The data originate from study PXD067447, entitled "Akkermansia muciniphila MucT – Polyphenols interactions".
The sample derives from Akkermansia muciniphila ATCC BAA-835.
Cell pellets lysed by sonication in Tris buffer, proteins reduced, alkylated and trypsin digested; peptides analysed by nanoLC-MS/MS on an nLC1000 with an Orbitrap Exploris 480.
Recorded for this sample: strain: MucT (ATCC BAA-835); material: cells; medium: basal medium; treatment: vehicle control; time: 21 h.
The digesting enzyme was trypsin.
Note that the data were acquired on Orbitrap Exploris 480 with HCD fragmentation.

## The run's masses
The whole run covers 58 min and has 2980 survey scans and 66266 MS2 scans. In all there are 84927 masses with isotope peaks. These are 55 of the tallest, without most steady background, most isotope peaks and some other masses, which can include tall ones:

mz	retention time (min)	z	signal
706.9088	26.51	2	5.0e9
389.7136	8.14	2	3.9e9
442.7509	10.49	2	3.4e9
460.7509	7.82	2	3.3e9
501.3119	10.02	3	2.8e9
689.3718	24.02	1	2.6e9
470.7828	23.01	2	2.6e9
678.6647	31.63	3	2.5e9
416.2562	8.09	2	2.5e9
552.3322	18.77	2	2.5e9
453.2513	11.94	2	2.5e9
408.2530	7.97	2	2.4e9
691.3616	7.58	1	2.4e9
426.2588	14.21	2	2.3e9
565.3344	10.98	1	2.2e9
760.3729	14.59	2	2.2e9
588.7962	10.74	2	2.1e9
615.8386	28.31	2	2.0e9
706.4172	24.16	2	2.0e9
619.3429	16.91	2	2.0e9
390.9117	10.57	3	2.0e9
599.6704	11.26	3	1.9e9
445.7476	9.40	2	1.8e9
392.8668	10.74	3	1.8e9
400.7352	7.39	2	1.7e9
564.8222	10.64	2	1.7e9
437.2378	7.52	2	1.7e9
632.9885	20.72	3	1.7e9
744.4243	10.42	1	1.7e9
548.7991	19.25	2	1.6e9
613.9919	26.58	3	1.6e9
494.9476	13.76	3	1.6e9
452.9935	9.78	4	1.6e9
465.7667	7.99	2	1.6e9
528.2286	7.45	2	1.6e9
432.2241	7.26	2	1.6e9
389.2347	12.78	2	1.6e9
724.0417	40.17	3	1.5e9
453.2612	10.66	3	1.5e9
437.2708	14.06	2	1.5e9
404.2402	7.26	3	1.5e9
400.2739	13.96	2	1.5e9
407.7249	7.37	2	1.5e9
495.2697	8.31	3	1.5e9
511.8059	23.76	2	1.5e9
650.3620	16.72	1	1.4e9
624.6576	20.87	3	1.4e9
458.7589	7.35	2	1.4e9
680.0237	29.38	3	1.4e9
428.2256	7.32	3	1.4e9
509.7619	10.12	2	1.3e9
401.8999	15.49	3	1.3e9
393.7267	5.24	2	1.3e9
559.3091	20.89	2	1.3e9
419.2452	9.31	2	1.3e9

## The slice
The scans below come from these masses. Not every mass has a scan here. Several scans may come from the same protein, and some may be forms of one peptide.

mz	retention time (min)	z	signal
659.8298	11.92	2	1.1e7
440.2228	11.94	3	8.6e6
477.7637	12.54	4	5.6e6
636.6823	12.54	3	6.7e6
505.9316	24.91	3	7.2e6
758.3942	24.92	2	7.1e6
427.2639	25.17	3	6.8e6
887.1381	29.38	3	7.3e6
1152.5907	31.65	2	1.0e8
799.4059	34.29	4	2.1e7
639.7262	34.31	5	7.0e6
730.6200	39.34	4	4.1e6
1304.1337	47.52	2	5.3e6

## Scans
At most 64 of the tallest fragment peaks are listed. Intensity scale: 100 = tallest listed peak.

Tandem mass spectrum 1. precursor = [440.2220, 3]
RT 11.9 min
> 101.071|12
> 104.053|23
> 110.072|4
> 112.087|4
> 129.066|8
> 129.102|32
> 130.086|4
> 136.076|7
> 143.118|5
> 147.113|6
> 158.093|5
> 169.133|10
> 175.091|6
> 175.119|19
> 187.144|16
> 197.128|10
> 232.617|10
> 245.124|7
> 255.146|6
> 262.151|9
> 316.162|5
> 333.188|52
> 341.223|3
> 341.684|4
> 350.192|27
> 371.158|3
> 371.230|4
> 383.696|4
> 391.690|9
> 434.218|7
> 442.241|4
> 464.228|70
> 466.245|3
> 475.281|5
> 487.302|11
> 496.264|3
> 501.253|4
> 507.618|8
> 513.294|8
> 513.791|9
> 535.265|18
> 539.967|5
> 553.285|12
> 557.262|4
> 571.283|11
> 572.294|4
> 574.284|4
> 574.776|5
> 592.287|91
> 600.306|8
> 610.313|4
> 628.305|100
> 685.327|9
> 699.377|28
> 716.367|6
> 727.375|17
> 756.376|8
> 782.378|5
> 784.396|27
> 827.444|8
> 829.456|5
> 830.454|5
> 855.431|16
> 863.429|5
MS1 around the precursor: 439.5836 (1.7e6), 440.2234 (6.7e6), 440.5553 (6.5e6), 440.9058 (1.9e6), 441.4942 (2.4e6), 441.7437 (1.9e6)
Marked peaks:
y1 +R 175.119
y2 +S 262.151
y3 +A 333.188
y4 +M 464.228
y4++ 232.617
y5 +A 535.265
y6 +G 592.287
y11++ 574.776
b4 442.241
b5 +E 571.283
b6 +G 628.305
b7 +V 727.375
b8 +G 784.396
b9 +A 855.431
y1-NH3 158.093
y2-NH3 245.124
y3-NH3 316.162
b8-H2O++ 383.696
a2 143.118
a6 600.306
a7 699.377
parent-H2O+++ 434.218
internal GA-CO 101.071
internal GA 129.066
Imm-M 104.053
Imm-R-NH3 112.087
Peptide matches:
1. AVRDEGVGAMASR, probability 99%
From: 8-amino-7-oxononanoate synthase (Amuc_1393, B2UKU4)

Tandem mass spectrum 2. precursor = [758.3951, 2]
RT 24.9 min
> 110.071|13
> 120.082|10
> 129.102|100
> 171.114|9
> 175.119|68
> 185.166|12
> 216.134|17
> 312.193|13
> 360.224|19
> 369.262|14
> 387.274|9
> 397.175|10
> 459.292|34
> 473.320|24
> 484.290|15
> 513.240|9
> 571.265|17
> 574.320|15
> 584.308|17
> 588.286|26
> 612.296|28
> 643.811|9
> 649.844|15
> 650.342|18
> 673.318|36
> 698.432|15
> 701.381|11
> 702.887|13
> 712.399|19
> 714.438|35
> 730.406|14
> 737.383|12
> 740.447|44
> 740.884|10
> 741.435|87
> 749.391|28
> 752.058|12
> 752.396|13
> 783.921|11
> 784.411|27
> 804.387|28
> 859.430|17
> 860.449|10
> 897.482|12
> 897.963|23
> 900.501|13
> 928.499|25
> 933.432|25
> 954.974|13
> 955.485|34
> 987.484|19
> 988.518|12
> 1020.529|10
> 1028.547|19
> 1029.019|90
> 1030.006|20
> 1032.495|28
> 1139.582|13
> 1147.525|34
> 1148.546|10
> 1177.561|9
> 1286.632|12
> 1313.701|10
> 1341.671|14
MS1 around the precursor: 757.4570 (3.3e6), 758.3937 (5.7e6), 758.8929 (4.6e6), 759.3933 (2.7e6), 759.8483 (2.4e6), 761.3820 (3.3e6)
Marked peaks:
y1 +R 175.119
y6 588.286
y7 +L 701.381
y8 +C 804.387
y9 +E 933.432
y10 +V 1032.495
y11 +D 1147.525
b3 +VLR 369.262
b4 +D 484.290
b6 +VE 712.399
b8 +CL 928.499
b11 +PGG 1139.582
b13 +MA 1341.671
y6-NH3 571.265
y12-NH3++ 643.811
a2 185.166
a8 900.501
parent-H2O++ 749.391
Peptide matches:
1. VLRDVECLPGGMAR, probability 99%
From: 8-amino-7-oxononanoate synthase (Amuc_1393, B2UKU4)

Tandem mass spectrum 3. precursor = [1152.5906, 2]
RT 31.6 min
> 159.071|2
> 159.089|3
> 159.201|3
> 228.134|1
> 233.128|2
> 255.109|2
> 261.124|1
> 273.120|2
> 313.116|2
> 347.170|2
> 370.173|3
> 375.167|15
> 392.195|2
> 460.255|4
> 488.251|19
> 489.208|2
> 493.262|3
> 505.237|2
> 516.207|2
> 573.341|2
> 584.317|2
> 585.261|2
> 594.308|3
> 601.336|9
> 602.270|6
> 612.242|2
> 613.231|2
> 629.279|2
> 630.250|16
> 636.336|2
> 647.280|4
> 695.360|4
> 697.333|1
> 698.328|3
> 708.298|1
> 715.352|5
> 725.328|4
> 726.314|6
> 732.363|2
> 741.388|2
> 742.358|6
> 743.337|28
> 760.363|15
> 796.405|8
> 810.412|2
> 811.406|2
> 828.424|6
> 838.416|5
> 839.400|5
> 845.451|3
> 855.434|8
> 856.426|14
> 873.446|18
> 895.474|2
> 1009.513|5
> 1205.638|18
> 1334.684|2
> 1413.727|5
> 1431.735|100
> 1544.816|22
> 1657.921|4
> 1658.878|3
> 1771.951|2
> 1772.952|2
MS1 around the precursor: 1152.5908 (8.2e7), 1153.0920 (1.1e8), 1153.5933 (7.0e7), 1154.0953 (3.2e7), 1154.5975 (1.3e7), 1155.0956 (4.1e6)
Marked peaks:
y5 493.262
y6 +T 594.308
y7 +T 695.360
y8 +T 796.405
y9 +V 895.474
y10 +N 1009.513
y12 +PV 1205.638
y13 +E 1334.684
y14 +P 1431.735
y15 +I 1544.816
y17 +NI 1771.951
b3 +GTN 273.120
b4 +P 370.173
b6 +YN 647.280
b7 +I 760.363
b8 +I 873.446
y14-H2O 1413.727
b3-H2O 255.109
b5-NH3 516.207
b6-NH3 630.250
b7-H2O 742.358
b7-NH3 743.337
b8-H2O 855.434
b8-NH3 856.426
a7 732.363
a8 845.451
internal NI 228.134
internal PY-CO 233.128
internal PY 261.124
internal NPY 375.167
internal PYNI 488.251
internal NPYN 489.208
internal PYNII 601.336
internal PEPVNV 636.336
y17 M+1 1772.952
Peptide matches:
1. GTNPYNIIPEPVNVTTTSGTTK, probability 99%
From: beta-N-acetylhexosaminidase (Amuc_1032, B2UQX3)

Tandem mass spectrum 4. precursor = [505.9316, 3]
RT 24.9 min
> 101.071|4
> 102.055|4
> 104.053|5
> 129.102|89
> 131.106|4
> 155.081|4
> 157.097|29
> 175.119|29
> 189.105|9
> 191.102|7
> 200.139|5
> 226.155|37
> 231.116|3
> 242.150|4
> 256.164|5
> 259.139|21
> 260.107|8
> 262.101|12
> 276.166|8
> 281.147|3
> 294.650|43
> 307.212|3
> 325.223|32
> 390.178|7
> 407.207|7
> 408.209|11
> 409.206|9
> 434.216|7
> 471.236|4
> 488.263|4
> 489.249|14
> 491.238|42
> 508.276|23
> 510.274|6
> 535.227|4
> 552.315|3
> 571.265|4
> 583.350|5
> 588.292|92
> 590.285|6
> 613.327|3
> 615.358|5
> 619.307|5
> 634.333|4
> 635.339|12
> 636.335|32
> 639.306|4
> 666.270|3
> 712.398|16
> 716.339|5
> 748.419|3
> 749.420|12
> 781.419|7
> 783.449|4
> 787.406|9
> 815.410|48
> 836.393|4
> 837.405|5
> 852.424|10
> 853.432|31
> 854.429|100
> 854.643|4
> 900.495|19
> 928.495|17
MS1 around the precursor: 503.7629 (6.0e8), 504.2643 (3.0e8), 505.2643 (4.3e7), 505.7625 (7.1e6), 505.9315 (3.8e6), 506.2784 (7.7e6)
Same neutral mass as scan 2, at another charge and at about the same time. The peaks in common include scan 2's b6, b8, y1 and y6.
Marked peaks:
y1 +R 175.119
y3++ +MA 189.105
y4 +G 434.216
y5 +G 491.238
y6 +P 588.292
y6++ 294.650
b5 583.350
b6 +E 712.398
b7 +C 815.410
b7++ 408.209
b8 +L 928.495
y6-NH3 571.265
a8 900.495
internal GMA 260.107
Imm-E 102.055
Imm-M 104.053
Peptide matches:
1. VLRDVECLPGGMAR, probability 99%
From: 8-amino-7-oxononanoate synthase (Amuc_1393, B2UKU4)

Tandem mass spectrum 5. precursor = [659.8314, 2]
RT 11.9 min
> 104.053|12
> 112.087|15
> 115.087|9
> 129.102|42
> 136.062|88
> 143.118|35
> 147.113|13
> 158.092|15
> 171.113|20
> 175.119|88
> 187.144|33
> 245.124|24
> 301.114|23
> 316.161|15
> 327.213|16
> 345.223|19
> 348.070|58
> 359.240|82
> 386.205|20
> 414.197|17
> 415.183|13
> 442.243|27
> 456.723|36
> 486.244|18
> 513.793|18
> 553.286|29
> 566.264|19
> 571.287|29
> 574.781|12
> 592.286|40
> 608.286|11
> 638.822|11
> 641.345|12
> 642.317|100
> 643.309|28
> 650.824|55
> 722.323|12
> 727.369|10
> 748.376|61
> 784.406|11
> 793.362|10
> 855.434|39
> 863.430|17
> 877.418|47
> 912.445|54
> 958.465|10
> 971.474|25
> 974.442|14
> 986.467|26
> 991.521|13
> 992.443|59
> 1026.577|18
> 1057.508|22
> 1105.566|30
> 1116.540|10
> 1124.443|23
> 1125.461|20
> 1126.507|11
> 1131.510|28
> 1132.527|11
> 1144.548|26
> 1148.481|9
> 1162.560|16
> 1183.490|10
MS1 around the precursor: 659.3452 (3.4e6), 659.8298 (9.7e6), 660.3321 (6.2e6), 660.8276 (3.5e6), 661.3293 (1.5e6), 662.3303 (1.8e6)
Same neutral mass as scan 1, in a different charge state and at about the same time. The peaks in common include that scan's b4, b5, b7, b8, b9, y1, y6 and y11++.
Marked peaks:
y1 +R 175.119
y6 592.286
y8 +GV 748.376
y9 +E 877.418
y10 +D 992.443
y11++ +R 574.781
b2 +AV 171.113
b3 +R 327.213
b4 +D 442.243
b5 +E 571.287
b7 +GV 727.369
b8 +G 784.406
b9 +A 855.434
b10 +M 986.467
b11 +A 1057.508
b12 +S 1144.548
y1-NH3 158.092
y2-NH3 245.124
y3-NH3 316.161
y10-H2O 974.442
y11-NH3 1131.510
y11-NH3++ 566.264
a2 143.118
a12 1116.540
parent-H2O++ 650.824
Imm-M 104.053
Imm-R-NH3 112.087
Peptide matches:
1. AVRDEGVGAMASR, probability 99%
From: 8-amino-7-oxononanoate synthase (Amuc_1393, B2UKU4)

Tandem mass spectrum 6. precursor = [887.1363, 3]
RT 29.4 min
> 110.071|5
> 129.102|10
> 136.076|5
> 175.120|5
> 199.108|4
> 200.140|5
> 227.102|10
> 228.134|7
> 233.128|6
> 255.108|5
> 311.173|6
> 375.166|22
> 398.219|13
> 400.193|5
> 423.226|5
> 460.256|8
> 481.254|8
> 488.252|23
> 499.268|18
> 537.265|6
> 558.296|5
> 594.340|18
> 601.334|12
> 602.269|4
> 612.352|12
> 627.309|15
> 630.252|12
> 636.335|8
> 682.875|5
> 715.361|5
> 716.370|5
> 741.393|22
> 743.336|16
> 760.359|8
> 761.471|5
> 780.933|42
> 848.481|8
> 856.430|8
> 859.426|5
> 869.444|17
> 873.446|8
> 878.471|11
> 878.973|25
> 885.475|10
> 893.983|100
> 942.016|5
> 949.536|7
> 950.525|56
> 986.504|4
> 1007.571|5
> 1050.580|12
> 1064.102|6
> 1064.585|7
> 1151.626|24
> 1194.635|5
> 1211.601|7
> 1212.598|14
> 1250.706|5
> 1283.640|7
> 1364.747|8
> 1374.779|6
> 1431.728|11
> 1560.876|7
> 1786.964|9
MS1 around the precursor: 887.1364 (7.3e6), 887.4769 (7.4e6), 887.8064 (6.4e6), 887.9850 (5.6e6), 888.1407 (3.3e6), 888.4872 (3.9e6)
Compared with scan 3, this peptide measures about 355.22 Da heavier. The peaks in common include scan 3's b7 and b8. Moved by the same mass: scan 3's y5 to 848.481 (y8 here), y6 to 949.536 (y9 here), y7 to 1050.580 (y10 here), y8 to 1151.626 (y11 here), y9 to 1250.706 (y12 here).
Marked peaks:
y8 848.481
y9 +T 949.536
y10 +T 1050.580
y11 +T 1151.626
y12 +V 1250.706
y13 +N 1364.747
y13++ 682.875
y15 +PV 1560.876
y15++ 780.933
y17 +PE 1786.964
y17++ 893.983
y18++ +I 950.525
y20++ +NI 1064.102
b7 760.359
b8 +I 873.446
y1-H2O 129.102
y17-NH3++ 885.475
y18-NH3++ 942.016
b3-H2O 255.108
b6-NH3 630.252
b7-NH3 743.336
b8-NH3 856.430
internal PE-CO 199.108
internal NI-CO 200.140
internal PE 227.102
internal NI 228.134
internal PVN 311.173
internal NPY 375.166
internal PEPV 423.226
internal PYNI 488.252
internal PEPVN 537.265
internal PYNII 601.334
internal PEPVNV 636.335
Imm-Y 136.076
Peptide matches:
1. GTNPYNIIPEPVNVTTTSGTTKNLK, probability 90%
From: beta-N-acetylhexosaminidase (Amuc_1032, B2UQX3)

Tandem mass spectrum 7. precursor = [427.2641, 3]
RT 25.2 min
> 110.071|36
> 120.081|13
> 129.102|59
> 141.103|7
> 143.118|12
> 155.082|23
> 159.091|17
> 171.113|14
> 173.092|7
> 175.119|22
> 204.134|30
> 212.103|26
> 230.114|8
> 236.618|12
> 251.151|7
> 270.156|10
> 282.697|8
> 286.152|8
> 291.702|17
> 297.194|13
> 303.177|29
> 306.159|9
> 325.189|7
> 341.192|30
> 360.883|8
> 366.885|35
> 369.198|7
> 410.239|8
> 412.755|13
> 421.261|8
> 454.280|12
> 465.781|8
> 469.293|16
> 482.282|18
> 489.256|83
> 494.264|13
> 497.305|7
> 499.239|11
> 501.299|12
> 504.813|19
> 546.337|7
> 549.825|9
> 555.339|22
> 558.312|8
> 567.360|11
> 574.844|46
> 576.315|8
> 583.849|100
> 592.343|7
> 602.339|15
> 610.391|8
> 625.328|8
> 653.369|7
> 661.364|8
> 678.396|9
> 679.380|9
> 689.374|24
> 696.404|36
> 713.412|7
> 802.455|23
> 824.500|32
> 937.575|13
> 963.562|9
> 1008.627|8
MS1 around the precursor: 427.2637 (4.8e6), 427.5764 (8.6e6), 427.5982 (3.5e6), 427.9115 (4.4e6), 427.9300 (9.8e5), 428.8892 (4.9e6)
Marked peaks:
y2 +GK 204.134
y3 +H 341.192
y4 +L 454.280
y5 +L 567.360
y6 +E 696.404
y7 +K 824.500
y7++ 412.755
y8 +L 937.575
y8++ 469.293
y9 +A 1008.627
y9++ 504.813
y10++ +T 555.339
y11++ +G 583.849
b2 +LG 171.113
b7 713.412
y1-H2O 129.102
y6-H2O 678.396
y6-NH3 679.380
y10-H2O++ 546.337
y11-H2O++ 574.844
b4-H2O 325.189
a2 143.118
parent-H2O+++ 421.261
internal TA-H2O 155.082
internal TA 173.092
internal GTA-H2O 212.103
internal GTA 230.114
internal LH 251.151
Imm-H 110.071
Peptide matches:
1. LGTALKELLHGK, probability 99%
From: 8-amino-7-oxononanoate synthase (Amuc_1393, B2UKU4)

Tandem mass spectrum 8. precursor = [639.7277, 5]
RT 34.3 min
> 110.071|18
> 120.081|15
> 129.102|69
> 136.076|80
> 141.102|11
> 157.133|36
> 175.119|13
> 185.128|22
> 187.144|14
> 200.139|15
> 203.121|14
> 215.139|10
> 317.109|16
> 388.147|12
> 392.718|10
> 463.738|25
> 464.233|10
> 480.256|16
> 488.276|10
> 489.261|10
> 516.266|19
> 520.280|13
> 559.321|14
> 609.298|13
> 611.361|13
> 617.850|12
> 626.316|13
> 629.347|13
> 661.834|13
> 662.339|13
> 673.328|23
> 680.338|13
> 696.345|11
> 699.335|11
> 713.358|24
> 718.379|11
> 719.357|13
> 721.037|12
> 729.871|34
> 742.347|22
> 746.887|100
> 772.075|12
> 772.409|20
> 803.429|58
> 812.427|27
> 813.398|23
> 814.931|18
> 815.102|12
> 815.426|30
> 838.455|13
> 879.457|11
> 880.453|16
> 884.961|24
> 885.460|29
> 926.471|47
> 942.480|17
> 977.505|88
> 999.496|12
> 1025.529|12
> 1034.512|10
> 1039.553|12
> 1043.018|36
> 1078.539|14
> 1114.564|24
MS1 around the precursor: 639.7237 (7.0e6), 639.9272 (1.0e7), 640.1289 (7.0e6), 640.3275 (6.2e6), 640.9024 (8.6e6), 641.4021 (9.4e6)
Marked peaks:
y1 +R 175.119
y4 +AFS 480.256
y5 +E 609.298
y6 +A 680.338
y8 +SL 880.453
y9 +P 977.505
y9++ 489.261
y10 +H 1114.564
y11++ +H 626.316
y12++ +A 661.834
y13++ +L 718.379
y14++ +G 746.887
y15++ +L 803.429
y16++ +Y 884.961
y17++ +D 942.480
y18++ +N 999.496
y19++ +S 1043.018
y20++ +A 1078.539
y20+++ 719.357
b2 +LA 185.128
b7 713.358
b8 +V 812.427
b9 +N 926.471
b9++ 463.738
b10 +L 1039.553
b10++ 520.280
a2 157.133
internal SND 317.109
internal ASND 388.147
Imm-H 110.071
Imm-F 120.081
Imm-Y 136.076
y12++ M+1 662.339
y16++ M+1 885.460
Peptide matches:
1. LADGREAVNLASNDYLGLAHHPSLAEAFSR, probability 99%
From: 8-amino-7-oxononanoate synthase (Amuc_1393, B2UKU4)

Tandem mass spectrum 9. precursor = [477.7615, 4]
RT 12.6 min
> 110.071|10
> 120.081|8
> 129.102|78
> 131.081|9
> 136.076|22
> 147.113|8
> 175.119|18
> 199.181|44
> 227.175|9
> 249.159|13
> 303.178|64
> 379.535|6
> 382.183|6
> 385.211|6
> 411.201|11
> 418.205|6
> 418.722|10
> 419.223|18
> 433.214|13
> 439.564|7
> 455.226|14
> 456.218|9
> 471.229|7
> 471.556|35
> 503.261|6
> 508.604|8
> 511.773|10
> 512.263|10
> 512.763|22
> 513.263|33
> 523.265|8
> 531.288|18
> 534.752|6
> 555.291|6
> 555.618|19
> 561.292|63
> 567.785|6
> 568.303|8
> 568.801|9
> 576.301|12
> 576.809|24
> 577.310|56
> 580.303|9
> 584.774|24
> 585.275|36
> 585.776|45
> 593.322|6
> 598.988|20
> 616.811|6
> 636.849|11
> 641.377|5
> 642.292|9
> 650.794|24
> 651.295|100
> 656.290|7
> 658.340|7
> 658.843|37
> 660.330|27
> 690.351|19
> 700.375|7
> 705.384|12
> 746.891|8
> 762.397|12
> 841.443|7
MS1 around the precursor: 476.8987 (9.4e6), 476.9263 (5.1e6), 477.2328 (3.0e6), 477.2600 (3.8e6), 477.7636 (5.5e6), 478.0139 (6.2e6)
Marked peaks:
y1 +R 175.119
y2 +Q 303.178
y3 +D 418.205
y4 +L 531.288
y5 +E 660.330
y9++ 580.303
y10++ +L 636.849
y11++ +H 705.384
y12++ +N 762.397
y12+++ 508.604
y14++ +SA 841.443
y14+++ 561.292
y15+++ +L 598.988
b2 +LL 227.175
a2 199.181
Imm-H 110.071
Peptide matches:
1. LLSANHLKENKELDQR, probability 99%
From: SufBD protein (Amuc_0489, B2UNV7)

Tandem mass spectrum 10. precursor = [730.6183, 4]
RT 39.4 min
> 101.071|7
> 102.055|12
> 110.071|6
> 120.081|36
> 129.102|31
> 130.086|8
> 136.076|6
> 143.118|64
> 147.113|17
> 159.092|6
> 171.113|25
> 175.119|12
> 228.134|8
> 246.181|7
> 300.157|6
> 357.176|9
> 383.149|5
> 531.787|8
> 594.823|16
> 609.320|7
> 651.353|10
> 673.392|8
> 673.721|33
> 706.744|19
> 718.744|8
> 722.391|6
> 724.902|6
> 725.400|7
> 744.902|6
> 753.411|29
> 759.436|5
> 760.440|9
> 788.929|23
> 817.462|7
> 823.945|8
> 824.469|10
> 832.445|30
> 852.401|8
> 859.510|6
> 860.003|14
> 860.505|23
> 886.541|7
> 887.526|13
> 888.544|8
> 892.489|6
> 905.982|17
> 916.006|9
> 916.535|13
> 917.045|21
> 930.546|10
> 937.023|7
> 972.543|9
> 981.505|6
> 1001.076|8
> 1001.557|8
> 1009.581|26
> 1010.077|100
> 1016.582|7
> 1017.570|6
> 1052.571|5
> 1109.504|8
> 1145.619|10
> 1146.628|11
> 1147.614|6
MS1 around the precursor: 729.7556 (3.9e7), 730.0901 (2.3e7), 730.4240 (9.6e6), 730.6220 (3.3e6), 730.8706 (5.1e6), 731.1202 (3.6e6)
Marked peaks:
y1 +R 175.119
y9++ 594.823
y11++ +FL 724.902
y12++ +G 753.411
y13++ +A 788.929
y14++ +S 832.445
y15++ +F 905.982
b3 +MNH 383.149
b5 +LL 609.320
b7 +NE 852.401
b9 +EQ 1109.504
y12-NH3++ 744.902
internal LNE 357.176
Imm-Q 101.071
Imm-E 102.055
Imm-H 110.071
Imm-F 120.081
Imm-W 159.092
y11++ M+1 725.400
Peptide matches:
1. MNHLLNEEQFSAGFLPAWFEARRR, probability 90%
From: SufBD protein (Amuc_0489, B2UNV7)

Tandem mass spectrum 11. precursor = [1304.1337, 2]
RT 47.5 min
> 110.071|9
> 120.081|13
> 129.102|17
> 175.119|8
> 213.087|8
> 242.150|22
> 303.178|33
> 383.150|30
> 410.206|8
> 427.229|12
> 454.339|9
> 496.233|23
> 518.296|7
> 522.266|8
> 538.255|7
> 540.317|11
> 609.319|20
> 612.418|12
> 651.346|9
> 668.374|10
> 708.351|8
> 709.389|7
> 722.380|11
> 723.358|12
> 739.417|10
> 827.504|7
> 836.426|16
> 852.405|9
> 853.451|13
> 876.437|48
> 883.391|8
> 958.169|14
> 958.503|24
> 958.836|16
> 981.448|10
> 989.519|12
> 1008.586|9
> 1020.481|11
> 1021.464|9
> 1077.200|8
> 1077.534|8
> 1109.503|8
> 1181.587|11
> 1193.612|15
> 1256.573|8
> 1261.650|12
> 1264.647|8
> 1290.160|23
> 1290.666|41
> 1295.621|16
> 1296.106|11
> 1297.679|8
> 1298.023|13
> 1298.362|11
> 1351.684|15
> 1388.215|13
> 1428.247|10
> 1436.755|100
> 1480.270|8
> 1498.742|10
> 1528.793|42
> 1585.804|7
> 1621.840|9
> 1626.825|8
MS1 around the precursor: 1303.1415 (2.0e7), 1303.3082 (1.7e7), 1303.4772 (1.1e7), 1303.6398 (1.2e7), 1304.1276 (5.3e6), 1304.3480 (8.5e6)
Against scan 10, this peptide measures about 312.19 Da lighter. Shared peaks include that scan's b3, b5, b7, b9 and y1.
Marked peaks:
y1 +R 175.119
y4 +FEA 522.266
y5 +W 708.351
y7 +PA 876.437
y8 +L 989.519
y10 +GF 1193.612
y11 +A 1264.647
y12 +S 1351.684
y13 +F 1498.742
y20++ 1181.587
b3 +MNH 383.150
b4 +L 496.233
b5 +L 609.319
b6 +N 723.358
b7 +E 852.405
b8 +E 981.448
b9 +Q 1109.503
b10 +F 1256.573
parent-NH3++ 1295.621
Imm-H 110.071
Imm-F 120.081
Peptide matches:
1. MNHLLNEEQFSAGFLPAWFEAR, probability 99%
From: SufBD protein (Amuc_0489, B2UNV7)

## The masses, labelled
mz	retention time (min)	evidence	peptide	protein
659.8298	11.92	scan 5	AVRDEGVGAMASR	8-amino-7-oxononanoate synthase (B2UKU4)
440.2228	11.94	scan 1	AVRDEGVGAMASR	8-amino-7-oxononanoate synthase (B2UKU4)
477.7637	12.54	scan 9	LLSANHLKENKELDQR	SufBD protein (B2UNV7)
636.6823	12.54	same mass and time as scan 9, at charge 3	LLSANHLKENKELDQR	SufBD protein (B2UNV7)
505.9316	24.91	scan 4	VLRDVECLPGGMAR	8-amino-7-oxononanoate synthase (B2UKU4)
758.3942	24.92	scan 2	VLRDVECLPGGMAR	8-amino-7-oxononanoate synthase (B2UKU4)
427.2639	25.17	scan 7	LGTALKELLHGK	8-amino-7-oxononanoate synthase (B2UKU4)
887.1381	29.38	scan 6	GTNPYNIIPEPVNVTTTSGTTKNLK	beta-N-acetylhexosaminidase (B2UQX3)
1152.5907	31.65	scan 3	GTNPYNIIPEPVNVTTTSGTTK	beta-N-acetylhexosaminidase (B2UQX3)
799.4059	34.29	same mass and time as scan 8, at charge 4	LADGREAVNLASNDYLGLAHHPSLAEAFSR	8-amino-7-oxononanoate synthase (B2UKU4)
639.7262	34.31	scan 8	LADGREAVNLASNDYLGLAHHPSLAEAFSR	8-amino-7-oxononanoate synthase (B2UKU4)
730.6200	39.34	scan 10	MNHLLNEEQFSAGFLPAWFEARRR	SufBD protein (B2UNV7)
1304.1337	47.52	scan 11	MNHLLNEEQFSAGFLPAWFEAR	SufBD protein (B2UNV7)

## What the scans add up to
- Scans 1, 2, 4, 5, 7 and 8: 4 peptides of 8-amino-7-oxononanoate synthase (Amuc_1393, B2UKU4). These scans cover residues 19-75 and 376-387 of its 387 residues.
- Scans 3 and 6: 2 peptides of beta-N-acetylhexosaminidase (Amuc_1032, B2UQX3). These scans cover residues 18-42 of its 518 residues.
- Scans 9, 10 and 11: 3 peptides of SufBD protein (Amuc_0489, B2UNV7). These scans cover residues 1-24 and 271-286 of its 417 residues.